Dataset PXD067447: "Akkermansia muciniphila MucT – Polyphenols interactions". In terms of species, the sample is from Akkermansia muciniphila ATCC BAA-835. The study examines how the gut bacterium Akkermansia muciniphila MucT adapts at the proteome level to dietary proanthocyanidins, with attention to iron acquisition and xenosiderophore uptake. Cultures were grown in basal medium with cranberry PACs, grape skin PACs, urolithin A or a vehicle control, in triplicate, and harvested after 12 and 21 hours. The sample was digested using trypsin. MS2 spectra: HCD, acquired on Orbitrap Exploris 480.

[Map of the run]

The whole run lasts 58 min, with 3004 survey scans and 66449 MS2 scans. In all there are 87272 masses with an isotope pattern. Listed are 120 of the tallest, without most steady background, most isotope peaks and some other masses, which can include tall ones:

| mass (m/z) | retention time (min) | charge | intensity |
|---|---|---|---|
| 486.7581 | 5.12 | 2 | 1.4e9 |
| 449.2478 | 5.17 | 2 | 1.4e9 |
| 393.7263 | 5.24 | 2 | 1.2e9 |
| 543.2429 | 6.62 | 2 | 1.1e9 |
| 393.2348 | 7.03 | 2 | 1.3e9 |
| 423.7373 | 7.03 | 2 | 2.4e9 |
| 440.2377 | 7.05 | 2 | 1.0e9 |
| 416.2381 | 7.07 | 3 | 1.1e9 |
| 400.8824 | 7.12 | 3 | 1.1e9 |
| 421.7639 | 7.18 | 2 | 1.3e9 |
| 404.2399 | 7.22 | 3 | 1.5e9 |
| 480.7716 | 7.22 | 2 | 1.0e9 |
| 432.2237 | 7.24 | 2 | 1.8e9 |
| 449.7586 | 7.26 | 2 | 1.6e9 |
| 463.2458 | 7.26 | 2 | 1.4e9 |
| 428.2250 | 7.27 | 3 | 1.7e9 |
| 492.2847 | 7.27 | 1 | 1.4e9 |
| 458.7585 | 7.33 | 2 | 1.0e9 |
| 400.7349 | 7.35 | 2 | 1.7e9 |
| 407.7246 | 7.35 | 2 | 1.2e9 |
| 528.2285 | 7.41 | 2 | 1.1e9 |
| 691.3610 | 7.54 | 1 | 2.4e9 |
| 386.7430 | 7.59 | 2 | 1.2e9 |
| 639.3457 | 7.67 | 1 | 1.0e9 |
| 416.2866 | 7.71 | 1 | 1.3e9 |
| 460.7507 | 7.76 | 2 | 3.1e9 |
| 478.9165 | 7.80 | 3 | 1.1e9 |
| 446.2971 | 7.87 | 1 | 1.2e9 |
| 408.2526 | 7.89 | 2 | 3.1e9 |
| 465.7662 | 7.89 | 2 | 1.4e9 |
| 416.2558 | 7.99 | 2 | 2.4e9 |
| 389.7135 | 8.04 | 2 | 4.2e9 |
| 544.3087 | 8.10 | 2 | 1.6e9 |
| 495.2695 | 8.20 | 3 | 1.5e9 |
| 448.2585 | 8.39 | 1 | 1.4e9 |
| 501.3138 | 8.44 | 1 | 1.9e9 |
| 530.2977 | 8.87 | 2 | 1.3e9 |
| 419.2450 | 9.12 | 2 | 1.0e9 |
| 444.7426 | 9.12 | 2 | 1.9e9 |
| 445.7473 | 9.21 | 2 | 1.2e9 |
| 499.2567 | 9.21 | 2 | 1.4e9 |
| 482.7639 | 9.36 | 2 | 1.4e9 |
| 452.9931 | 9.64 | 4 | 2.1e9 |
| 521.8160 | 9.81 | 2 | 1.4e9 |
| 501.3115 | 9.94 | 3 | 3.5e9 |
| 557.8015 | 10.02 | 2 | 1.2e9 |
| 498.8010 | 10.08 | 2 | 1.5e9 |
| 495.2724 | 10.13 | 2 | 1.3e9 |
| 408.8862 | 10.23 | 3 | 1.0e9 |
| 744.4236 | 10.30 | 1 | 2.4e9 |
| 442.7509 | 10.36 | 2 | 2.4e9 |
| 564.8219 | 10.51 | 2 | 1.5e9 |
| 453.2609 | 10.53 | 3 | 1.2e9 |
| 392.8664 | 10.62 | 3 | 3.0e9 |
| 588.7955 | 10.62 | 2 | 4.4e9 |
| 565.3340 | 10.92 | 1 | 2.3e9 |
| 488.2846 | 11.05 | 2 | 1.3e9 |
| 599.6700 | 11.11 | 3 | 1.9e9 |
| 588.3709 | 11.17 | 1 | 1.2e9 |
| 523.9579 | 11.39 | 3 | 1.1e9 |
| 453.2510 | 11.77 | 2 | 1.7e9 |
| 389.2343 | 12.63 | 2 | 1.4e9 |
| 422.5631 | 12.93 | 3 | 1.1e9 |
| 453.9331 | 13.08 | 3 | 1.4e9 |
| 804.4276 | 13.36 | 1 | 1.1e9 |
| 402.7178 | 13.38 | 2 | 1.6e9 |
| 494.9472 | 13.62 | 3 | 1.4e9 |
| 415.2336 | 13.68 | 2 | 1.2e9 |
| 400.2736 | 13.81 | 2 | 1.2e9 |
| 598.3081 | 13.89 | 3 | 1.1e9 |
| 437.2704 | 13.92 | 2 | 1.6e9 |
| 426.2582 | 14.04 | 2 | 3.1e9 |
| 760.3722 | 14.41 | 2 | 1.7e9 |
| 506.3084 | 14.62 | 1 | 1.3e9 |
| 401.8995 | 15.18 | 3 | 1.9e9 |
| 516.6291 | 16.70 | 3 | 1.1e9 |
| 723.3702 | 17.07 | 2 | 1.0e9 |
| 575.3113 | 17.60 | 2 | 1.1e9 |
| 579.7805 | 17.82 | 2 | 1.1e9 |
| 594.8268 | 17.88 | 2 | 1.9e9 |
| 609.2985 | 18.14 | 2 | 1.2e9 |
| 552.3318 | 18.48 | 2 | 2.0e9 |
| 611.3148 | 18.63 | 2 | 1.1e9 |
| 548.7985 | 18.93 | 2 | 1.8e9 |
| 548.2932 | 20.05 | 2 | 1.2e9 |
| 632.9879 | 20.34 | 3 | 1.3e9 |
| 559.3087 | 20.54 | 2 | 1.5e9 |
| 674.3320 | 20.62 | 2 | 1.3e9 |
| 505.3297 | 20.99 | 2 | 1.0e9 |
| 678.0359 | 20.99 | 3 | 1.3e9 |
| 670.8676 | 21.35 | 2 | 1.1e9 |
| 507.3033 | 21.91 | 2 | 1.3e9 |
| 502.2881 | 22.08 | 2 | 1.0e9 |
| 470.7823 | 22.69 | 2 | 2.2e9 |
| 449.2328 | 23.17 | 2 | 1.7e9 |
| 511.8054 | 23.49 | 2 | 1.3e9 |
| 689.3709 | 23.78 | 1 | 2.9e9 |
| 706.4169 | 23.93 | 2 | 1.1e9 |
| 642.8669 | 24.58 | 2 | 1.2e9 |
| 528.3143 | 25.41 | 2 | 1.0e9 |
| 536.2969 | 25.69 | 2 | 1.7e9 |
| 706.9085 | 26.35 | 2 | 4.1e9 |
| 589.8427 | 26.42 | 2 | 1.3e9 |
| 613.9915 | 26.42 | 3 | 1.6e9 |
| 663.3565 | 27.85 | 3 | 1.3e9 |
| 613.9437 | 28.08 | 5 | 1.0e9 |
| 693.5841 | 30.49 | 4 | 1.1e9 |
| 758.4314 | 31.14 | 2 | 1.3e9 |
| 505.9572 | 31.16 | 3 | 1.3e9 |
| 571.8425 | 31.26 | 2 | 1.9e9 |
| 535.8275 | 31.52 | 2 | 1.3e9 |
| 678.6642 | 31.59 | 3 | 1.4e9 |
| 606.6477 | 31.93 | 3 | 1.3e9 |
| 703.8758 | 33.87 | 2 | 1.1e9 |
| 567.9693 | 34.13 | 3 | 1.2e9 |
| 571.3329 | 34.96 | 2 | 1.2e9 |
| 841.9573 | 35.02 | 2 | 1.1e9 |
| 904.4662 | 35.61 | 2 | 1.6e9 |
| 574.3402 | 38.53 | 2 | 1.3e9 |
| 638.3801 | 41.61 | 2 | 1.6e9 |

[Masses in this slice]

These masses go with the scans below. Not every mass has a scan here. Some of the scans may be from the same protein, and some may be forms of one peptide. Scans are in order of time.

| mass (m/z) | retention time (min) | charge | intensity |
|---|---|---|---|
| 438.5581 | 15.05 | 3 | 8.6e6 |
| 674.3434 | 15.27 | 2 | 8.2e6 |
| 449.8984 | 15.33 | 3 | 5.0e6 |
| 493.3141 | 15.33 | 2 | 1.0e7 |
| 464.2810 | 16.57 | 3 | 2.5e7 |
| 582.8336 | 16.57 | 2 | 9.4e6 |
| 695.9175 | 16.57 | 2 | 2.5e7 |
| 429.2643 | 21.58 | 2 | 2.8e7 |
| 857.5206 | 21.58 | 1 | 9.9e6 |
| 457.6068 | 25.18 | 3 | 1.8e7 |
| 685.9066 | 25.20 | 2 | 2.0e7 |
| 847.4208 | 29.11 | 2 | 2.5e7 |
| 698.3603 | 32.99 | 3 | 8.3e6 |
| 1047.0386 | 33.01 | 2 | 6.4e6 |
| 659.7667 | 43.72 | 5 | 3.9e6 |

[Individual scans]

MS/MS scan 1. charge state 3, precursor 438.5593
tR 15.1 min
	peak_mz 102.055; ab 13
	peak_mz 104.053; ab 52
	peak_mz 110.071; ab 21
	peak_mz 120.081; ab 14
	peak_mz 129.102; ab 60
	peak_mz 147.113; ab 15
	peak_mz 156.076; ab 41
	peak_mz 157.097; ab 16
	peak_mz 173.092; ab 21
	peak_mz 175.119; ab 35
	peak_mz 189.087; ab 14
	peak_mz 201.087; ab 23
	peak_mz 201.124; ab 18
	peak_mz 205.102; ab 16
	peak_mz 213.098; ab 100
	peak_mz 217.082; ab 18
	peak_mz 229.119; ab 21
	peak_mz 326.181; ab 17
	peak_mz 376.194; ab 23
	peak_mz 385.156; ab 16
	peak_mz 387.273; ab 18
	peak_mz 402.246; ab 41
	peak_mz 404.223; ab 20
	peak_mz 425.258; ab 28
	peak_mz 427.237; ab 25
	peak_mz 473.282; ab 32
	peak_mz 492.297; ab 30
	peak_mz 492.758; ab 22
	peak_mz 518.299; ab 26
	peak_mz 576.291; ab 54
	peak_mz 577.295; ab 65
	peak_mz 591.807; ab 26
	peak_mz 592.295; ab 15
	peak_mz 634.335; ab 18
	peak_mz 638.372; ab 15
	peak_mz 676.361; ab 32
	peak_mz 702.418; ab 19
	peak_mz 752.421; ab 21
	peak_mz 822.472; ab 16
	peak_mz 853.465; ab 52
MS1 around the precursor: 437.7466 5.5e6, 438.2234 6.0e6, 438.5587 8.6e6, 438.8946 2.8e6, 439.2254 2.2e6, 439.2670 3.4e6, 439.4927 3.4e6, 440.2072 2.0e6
Candidate sequences:
1. LDTMTNNHLVR (confidence 0.99)
Protein: HNH Cas9-type domain-containing protein (Amuc_2010, B2UP49)
Peak assignments:
| m/z | ion |
|---|---|
| 853.465 | y7 |
| 104.053 | M immonium |
| 175.119 | y1 |
| 427.237 | y7²⁺ |
| 492.758 | y8²⁺ |
| 752.421 | y6 |
| 110.071 | H immonium |
| 229.119 | b2 |
| 201.124 | a2 |
| 387.273 | y3 |
| 638.372 | y5 |

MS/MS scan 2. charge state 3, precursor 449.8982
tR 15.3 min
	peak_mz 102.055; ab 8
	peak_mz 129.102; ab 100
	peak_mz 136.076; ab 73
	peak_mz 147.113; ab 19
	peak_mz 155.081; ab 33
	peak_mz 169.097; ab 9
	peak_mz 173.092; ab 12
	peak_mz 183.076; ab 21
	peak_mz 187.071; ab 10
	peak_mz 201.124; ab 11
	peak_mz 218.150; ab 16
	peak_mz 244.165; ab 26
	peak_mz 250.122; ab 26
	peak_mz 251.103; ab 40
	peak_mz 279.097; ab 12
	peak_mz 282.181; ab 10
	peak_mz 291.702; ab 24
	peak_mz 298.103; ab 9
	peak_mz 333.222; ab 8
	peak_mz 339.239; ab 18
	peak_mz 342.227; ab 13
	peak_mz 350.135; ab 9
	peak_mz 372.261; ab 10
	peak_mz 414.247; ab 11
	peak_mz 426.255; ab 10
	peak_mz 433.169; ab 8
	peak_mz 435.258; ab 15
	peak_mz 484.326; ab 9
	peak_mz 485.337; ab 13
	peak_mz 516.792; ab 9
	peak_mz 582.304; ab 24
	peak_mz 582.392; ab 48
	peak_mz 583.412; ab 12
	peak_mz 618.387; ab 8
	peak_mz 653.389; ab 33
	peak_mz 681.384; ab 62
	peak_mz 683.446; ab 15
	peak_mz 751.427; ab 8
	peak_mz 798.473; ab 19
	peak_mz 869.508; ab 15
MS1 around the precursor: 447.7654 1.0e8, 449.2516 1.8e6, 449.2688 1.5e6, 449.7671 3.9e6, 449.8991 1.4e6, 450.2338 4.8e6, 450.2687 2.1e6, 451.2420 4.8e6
Candidate sequences:
1. EADYADTPLKPK (confidence 0.99)
Protein: HNH Cas9-type domain-containing protein (Amuc_2010, B2UP49)
Peak assignments:
| m/z | ion |
|---|---|
| 129.102 | y1-H2O |
| 136.076 | Y immonium |
| 582.392 | y5 |
| 251.103 | DY-CO internal |
| 244.165 | y2 |
| 291.702 | y5²⁺ |
| 183.076 | b2-H2O |
| 798.473 | y7 |
| 147.113 | y1 |
| 339.239 | PLK internal |
| 869.508 | y8 |
| 683.446 | y6 |
| 435.258 | y8²⁺ |
| 342.227 | y6²⁺ |
| 173.092 | a2 |
| 279.097 | DY internal |
| 426.255 | y8-H2O²⁺ |
| 187.071 | AD internal |
| 372.261 | y3 |
| 516.792 | y9²⁺ |
| 350.135 | ADY internal |
| 298.103 | b3-H2O |
| 333.222 | y6-H2O²⁺ |
| 102.055 | a1 |

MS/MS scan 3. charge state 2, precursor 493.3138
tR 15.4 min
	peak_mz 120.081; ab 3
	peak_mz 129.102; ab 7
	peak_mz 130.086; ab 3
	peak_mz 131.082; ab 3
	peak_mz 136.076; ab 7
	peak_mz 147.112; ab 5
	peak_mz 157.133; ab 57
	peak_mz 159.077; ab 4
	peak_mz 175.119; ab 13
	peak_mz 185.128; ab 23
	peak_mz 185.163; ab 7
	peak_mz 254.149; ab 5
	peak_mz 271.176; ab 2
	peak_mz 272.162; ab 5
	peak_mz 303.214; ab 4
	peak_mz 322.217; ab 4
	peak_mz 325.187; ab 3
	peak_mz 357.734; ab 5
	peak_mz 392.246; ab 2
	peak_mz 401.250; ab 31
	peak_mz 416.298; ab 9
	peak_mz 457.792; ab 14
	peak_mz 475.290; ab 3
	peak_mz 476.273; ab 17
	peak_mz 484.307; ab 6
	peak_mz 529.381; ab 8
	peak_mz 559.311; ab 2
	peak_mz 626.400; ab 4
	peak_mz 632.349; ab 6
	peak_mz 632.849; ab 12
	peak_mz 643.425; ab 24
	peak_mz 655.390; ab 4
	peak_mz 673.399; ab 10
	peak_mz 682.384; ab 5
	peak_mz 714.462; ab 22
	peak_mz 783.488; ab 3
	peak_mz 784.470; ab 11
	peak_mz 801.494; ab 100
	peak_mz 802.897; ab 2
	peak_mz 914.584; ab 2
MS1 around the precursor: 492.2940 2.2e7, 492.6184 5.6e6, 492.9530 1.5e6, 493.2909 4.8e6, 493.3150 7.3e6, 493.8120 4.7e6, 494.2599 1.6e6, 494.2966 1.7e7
Candidate sequences:
1. ALSANLIRK (confidence 0.99)
Protein: HNH Cas9-type domain-containing protein (Amuc_2010, B2UP49)
Peak assignments:
| m/z | ion |
|---|---|
| 801.494 | y7 |
| 157.133 | a2 |
| 401.250 | y7²⁺ |
| 643.425 | y5 |
| 185.128 | b2 |
| 714.462 | y6 |
| 457.792 | y8²⁺ |
| 784.470 | y7-NH3 |
| 416.298 | y3 |
| 529.381 | y4 |
| 129.102 | y1-H2O |
| 484.307 | prec-H2O²⁺ |
| 254.149 | b3-H2O |
| 357.734 | y6²⁺ |
| 147.112 | y1 |
| 272.162 | b3 |
| 303.214 | y2 |
| 626.400 | y5-NH3 |
| 322.217 | y5²⁺ |
| 159.077 | SA internal |
| 131.082 | SA-CO internal |
| 325.187 | b4-H2O |
| 783.488 | y7-H2O |
| 130.086 | y1-NH3 |
| 392.246 | y7-H2O²⁺ |
| 914.584 | y8 |

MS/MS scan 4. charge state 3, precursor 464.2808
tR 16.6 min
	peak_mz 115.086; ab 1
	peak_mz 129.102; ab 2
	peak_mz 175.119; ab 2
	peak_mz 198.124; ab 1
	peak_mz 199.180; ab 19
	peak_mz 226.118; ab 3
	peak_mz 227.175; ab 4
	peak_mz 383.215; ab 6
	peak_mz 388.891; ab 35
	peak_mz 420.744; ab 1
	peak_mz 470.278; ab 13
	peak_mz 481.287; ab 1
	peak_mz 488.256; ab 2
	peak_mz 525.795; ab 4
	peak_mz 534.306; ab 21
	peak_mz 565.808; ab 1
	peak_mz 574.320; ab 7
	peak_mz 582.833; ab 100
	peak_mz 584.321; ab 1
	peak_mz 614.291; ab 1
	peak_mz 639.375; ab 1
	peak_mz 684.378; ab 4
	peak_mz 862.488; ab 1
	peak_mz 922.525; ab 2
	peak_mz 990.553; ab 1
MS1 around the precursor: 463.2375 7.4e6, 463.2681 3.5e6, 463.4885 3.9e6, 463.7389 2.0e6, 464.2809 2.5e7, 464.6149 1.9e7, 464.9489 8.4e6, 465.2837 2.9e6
Candidate sequences:
1. LIPQVRPVANQR (confidence 0.99)
Protein: HNH Cas9-type domain-containing protein (Amuc_2010, B2UP49)
Peak assignments:
| m/z | ion |
|---|---|
| 582.833 | y10²⁺ |
| 388.891 | y10³⁺ |
| 534.306 | y9²⁺ |
| 199.180 | a2 |
| 470.278 | y8²⁺ |
| 574.320 | y10-NH3²⁺ |
| 684.378 | y6 |
| 227.175 | b2 |
| 525.795 | y9-NH3²⁺ |
| 226.118 | PQ internal |
| 175.119 | y1 |
| 922.525 | y8-NH3 |
| 488.256 | y4 |
| 420.744 | y7²⁺ |
| 481.287 | PQVR internal |
| 198.124 | PQ-CO internal |
| 639.375 | y11²⁺ |

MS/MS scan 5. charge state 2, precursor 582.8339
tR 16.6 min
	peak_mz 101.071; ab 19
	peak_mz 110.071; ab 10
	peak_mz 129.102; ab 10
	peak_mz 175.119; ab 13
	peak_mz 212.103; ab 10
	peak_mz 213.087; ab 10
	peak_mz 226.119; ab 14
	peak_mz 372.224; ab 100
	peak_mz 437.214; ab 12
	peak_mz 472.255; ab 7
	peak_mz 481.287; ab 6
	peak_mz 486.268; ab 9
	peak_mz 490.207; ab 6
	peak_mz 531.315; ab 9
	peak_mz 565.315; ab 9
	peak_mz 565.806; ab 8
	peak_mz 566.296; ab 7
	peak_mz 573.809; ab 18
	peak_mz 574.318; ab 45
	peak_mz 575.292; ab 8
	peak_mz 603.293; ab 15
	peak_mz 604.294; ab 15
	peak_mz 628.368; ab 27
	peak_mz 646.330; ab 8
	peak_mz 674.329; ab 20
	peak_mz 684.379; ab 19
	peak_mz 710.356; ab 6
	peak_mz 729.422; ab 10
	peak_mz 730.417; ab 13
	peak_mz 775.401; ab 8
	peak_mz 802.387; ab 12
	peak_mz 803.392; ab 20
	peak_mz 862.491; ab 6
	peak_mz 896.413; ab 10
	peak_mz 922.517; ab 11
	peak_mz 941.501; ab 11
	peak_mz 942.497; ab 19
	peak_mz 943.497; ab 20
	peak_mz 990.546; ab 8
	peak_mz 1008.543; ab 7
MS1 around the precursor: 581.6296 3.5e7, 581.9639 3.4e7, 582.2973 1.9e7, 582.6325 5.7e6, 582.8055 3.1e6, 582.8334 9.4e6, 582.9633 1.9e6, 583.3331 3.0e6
Candidate sequences:
1. PQVRPVANQR (confidence 0.70)
Protein: HNH Cas9-type domain-containing protein (Amuc_2010, B2UP49), if the peptide is right
Peak assignments:
| m/z | ion |
|---|---|
| 574.318 | prec-NH3²⁺ |
| 684.379 | y6 |
| 101.071 | Q immonium |
| 226.119 | b2 |
| 175.119 | y1 |
| 922.517 | y8-NH3 |
| 990.546 | b9 |
| 481.287 | b4 |
| 862.491 | b8 |

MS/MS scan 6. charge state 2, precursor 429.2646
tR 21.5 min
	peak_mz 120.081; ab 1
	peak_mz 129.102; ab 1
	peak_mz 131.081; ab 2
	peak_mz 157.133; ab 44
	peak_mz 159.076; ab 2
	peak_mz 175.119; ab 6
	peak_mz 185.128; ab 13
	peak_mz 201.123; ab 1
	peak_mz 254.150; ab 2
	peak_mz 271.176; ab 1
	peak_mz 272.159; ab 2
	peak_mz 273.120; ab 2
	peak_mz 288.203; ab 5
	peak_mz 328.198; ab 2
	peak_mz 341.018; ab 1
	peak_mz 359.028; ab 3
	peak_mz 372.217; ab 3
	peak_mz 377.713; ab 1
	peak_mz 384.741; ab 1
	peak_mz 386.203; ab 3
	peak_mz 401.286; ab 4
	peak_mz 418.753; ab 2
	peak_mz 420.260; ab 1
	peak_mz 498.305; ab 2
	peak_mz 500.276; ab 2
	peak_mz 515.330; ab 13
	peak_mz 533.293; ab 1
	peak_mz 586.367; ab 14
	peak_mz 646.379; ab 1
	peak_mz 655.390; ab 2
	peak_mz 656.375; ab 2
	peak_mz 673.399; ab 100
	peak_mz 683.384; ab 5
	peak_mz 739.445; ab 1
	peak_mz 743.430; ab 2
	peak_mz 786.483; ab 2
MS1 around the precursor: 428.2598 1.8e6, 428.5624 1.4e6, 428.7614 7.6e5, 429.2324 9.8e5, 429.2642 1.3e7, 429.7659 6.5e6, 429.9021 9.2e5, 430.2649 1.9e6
Compared with scan 3, the neutral mass is about 128.10 Da lighter. Shared peaks include that scan's b2 and b3. Moved by the same mass: scan 3's y2 to 175.119 (y1 here), y3 to 288.203 (y2 here), y4 to 401.286 (y3 here), y5 to 515.330 (y4 here), y6 to 586.367 (y5 here).
Candidate sequences:
1. ALSANLIR (confidence 0.99)
Protein: HNH Cas9-type domain-containing protein (Amuc_2010, B2UP49)
Peak assignments:
| m/z | ion |
|---|---|
| 673.399 | y6 |
| 157.133 | a2 |
| 586.367 | y5 |
| 185.128 | b2 |
| 515.330 | y4 |
| 175.119 | y1 |
| 288.203 | y2 |
| 401.286 | y3 |
| 386.203 | LSAN internal |
| 786.483 | y7 |
| 131.081 | SA-CO internal |
| 656.375 | y6-NH3 |
| 328.198 | y6-H2O²⁺ |
| 159.076 | SA internal |
| 655.390 | y6-H2O |
| 254.150 | b3-H2O |
| 272.159 | b3 |
| 273.120 | SAN internal |
| 498.305 | y4-NH3 |
| 201.123 | LS internal |
| 384.741 | y7-H2O²⁺ |
| 271.176 | y2-NH3 |
| 420.260 | prec-H2O²⁺ |

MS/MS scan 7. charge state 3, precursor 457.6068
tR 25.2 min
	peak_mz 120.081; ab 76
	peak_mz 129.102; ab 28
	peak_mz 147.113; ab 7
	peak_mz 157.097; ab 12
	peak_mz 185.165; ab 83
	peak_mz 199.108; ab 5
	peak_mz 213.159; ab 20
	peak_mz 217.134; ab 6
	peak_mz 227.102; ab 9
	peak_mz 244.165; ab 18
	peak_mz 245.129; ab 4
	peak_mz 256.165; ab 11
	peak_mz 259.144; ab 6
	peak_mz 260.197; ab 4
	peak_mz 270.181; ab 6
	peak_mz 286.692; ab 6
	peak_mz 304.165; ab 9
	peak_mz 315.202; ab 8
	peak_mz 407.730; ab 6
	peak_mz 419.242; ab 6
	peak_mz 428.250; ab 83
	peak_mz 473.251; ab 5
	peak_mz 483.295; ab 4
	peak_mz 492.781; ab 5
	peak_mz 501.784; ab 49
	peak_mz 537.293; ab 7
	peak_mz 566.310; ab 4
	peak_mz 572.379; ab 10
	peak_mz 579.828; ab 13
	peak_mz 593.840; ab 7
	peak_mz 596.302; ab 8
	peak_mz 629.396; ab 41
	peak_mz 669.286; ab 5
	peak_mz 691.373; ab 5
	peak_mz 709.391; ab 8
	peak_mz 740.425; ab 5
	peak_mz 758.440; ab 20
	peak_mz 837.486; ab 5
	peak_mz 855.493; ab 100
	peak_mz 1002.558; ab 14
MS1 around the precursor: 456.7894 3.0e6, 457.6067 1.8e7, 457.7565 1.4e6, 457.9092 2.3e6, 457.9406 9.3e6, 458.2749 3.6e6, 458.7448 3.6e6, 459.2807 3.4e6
Candidate sequences:
1. LVGVFPEGPSKLK (confidence 0.99)
Protein: HNH Cas9-type domain-containing protein (Amuc_2010, B2UP49)
Peak assignments:
| m/z | ion |
|---|---|
| 855.493 | y8 |
| 185.165 | a2 |
| 428.250 | y8²⁺ |
| 120.081 | F immonium |
| 501.784 | y9²⁺ |
| 629.396 | y6 |
| 129.102 | y1-H2O |
| 758.440 | y7 |
| 213.159 | b2 |
| 1002.558 | y9 |
| 579.828 | y11²⁺ |
| 157.097 | VG internal |
| 256.165 | VGV internal |
| 572.379 | y5 |
| 304.165 | GVF internal |
| 227.102 | PE internal |
| 315.202 | y6²⁺ |
| 596.302 | PEGPSK internal |
| 147.113 | y1 |
| 270.181 | b3 |
| 419.242 | y8-H2O²⁺ |
| 217.134 | FP-CO internal |
| 286.692 | y5²⁺ |
| 199.108 | PE-CO internal |
| 740.425 | y7-H2O |
| 837.486 | y8-H2O |
| 492.781 | y9-H2O²⁺ |
| 260.197 | y2 |
| 245.129 | FP internal |

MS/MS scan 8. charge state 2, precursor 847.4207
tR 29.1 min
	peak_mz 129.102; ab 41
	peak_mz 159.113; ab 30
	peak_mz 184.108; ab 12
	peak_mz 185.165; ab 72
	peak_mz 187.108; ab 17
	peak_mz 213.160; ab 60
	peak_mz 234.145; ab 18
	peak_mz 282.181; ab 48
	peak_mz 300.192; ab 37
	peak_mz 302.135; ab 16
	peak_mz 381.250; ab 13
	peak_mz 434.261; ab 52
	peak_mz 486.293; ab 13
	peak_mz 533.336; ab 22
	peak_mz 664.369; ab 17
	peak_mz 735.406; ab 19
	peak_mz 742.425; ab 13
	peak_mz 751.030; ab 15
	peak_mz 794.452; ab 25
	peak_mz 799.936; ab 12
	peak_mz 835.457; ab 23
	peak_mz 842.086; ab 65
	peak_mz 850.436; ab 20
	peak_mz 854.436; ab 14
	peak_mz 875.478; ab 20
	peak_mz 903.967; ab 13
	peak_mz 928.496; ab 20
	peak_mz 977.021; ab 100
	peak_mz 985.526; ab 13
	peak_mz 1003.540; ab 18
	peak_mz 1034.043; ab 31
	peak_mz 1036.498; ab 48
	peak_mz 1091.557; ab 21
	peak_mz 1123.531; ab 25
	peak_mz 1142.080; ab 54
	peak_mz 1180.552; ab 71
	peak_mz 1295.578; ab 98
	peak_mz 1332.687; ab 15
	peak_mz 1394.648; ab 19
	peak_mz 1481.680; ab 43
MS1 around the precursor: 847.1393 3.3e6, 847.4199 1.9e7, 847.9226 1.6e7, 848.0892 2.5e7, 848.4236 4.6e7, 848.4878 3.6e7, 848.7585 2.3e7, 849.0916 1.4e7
Candidate sequences:
1. VLSVDGSGEDAMVSLSK (confidence 0.99)
Protein: HNH Cas9-type domain-containing protein (Amuc_2010, B2UP49)
Peak assignments:
| m/z | ion |
|---|---|
| 1295.578 | y13 |
| 185.165 | a2 |
| 1180.552 | y12 |
| 213.160 | b2 |
| 434.261 | y4 |
| 282.181 | b3-H2O |
| 1036.498 | y10 |
| 1481.680 | y15 |
| 129.102 | y1-H2O |
| 300.192 | b3 |
| 159.113 | SV-CO internal |
| 1123.531 | y11 |
| 850.436 | y8 |
| 735.406 | y7 |
| 1394.648 | y14 |
| 234.145 | y2 |
| 187.108 | SV internal |
| 664.369 | y6 |
| 302.135 | SVD internal |
| 381.250 | b4-H2O |

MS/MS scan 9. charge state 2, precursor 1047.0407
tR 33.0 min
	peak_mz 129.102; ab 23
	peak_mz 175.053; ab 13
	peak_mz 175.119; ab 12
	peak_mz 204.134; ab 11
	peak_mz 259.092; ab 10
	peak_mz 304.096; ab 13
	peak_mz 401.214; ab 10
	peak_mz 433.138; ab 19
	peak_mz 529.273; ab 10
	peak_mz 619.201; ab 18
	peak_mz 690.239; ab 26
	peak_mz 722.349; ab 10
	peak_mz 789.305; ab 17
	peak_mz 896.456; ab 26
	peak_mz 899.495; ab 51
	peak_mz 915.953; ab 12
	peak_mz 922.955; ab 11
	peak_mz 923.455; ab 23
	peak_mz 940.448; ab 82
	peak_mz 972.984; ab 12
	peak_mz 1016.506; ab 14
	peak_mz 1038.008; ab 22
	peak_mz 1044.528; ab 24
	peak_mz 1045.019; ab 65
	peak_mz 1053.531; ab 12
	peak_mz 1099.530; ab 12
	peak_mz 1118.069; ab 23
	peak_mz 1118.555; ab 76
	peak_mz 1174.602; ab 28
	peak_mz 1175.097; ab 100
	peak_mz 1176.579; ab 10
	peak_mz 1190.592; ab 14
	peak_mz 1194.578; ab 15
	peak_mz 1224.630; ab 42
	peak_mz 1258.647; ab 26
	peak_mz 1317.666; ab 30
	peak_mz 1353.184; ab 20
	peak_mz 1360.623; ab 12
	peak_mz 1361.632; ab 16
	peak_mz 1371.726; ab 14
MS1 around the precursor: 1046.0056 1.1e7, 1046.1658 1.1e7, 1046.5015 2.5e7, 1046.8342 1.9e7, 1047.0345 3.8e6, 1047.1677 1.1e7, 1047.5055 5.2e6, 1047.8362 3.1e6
Candidate sequences:
1. TSLPDAHIDMIPGAVTAEVR (confidence 0.90)
Protein: HNH Cas9-type domain-containing protein (Amuc_2010, B2UP49)
Peak assignments:
| m/z | ion |
|---|---|
| 899.495 | y9 |
| 1258.647 | y12 |
| 896.456 | y17²⁺ |
| 1194.578 | b11 |
| 1371.726 | y13 |
| 175.119 | y1 |
| 722.349 | b7 |
| 1176.579 | b11-H2O |
Further peaks fit a co-eluting peptide: ACEEADAVLFGSVGGPKWEHLPANEQPER, 3+, precursor 1046.16. Ions: b2 175.053, b3 304.096, y3 401.214, b4 433.138, y4 529.273, b6 619.201, b7 690.239, b8 789.305, y8 940.448, y9 1053.531, y10 1190.592

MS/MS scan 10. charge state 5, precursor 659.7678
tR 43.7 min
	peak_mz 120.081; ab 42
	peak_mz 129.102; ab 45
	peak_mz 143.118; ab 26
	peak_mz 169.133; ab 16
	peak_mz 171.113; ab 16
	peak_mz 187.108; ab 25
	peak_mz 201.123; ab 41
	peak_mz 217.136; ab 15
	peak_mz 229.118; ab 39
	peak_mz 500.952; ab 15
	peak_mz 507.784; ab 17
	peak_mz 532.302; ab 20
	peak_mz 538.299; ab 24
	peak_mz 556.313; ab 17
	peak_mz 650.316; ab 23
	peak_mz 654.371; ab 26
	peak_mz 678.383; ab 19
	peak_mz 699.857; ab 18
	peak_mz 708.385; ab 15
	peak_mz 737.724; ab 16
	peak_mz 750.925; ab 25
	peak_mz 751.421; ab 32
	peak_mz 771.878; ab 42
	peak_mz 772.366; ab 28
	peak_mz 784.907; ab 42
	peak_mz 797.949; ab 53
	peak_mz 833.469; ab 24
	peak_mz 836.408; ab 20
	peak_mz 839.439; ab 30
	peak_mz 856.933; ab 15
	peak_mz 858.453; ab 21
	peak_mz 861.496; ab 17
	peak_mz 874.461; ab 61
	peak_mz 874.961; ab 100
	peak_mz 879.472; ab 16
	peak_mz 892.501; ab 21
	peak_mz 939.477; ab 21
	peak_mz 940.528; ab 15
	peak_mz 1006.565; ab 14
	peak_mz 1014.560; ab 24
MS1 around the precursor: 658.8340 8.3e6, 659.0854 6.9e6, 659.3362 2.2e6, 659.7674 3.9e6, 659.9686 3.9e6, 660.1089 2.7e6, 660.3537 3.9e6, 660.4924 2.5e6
Candidate sequences:
1. SLTHLHHALDACVLGLIPYIIPAHHNGLLR (confidence 0.60)
Protein: HNH Cas9-type domain-containing protein (Amuc_2010, B2UP49), if the peptide is right
Peak assignments:
| m/z | ion |
|---|---|
| 784.907 | b15²⁺ |
| 201.123 | b2 |
| 751.421 | y13²⁺ M+1 |
| 750.925 | y13²⁺ |
| 1014.560 | y9 |
| 650.316 | b12²⁺ |
| 699.857 | b13²⁺ |
| 507.784 | y9²⁺ |
| 500.952 | y13³⁺ |

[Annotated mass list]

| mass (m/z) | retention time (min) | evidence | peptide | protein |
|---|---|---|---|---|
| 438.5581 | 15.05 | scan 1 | LDTMTNNHLVR | HNH Cas9-type domain-containing protein (B2UP49) |
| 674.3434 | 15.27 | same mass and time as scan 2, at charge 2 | EADYADTPLKPK | HNH Cas9-type domain-containing protein (B2UP49) |
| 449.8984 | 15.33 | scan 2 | EADYADTPLKPK | HNH Cas9-type domain-containing protein (B2UP49) |
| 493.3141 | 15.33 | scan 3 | ALSANLIRK | HNH Cas9-type domain-containing protein (B2UP49) |
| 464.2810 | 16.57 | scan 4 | LIPQVRPVANQR | HNH Cas9-type domain-containing protein (B2UP49) |
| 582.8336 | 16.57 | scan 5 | PQVRPVANQR (uncertain) | HNH Cas9-type domain-containing protein (B2UP49), if the peptide is right |
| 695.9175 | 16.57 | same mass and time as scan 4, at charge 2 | LIPQVRPVANQR | HNH Cas9-type domain-containing protein (B2UP49) |
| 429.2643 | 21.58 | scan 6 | ALSANLIR | HNH Cas9-type domain-containing protein (B2UP49) |
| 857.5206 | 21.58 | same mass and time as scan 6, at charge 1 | ALSANLIR | HNH Cas9-type domain-containing protein (B2UP49) |
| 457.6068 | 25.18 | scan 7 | LVGVFPEGPSKLK | HNH Cas9-type domain-containing protein (B2UP49) |
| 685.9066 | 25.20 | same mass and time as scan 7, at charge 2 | LVGVFPEGPSKLK | HNH Cas9-type domain-containing protein (B2UP49) |
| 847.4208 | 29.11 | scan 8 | VLSVDGSGEDAMVSLSK | HNH Cas9-type domain-containing protein (B2UP49) |
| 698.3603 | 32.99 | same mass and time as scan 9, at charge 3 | TSLPDAHIDMIPGAVTAEVR | HNH Cas9-type domain-containing protein (B2UP49) |
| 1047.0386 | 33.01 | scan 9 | TSLPDAHIDMIPGAVTAEVR | HNH Cas9-type domain-containing protein (B2UP49) |
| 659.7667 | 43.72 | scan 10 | SLTHLHHALDACVLGLIPYIIPAHHNGLLR (uncertain) | HNH Cas9-type domain-containing protein (B2UP49), if the peptide is right |

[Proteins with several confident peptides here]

- Scans 1, 2, 3, 4, 6, 7, 8 and 9: 8 peptides of HNH Cas9-type domain-containing protein (Amuc_2010, B2UP49). These scans cover residues 452-463, 529-539, 612-620, 777-796, 868-879, 931-947 and 963-975 of its 1101 residues. Scans 5 and 10 may belong here too.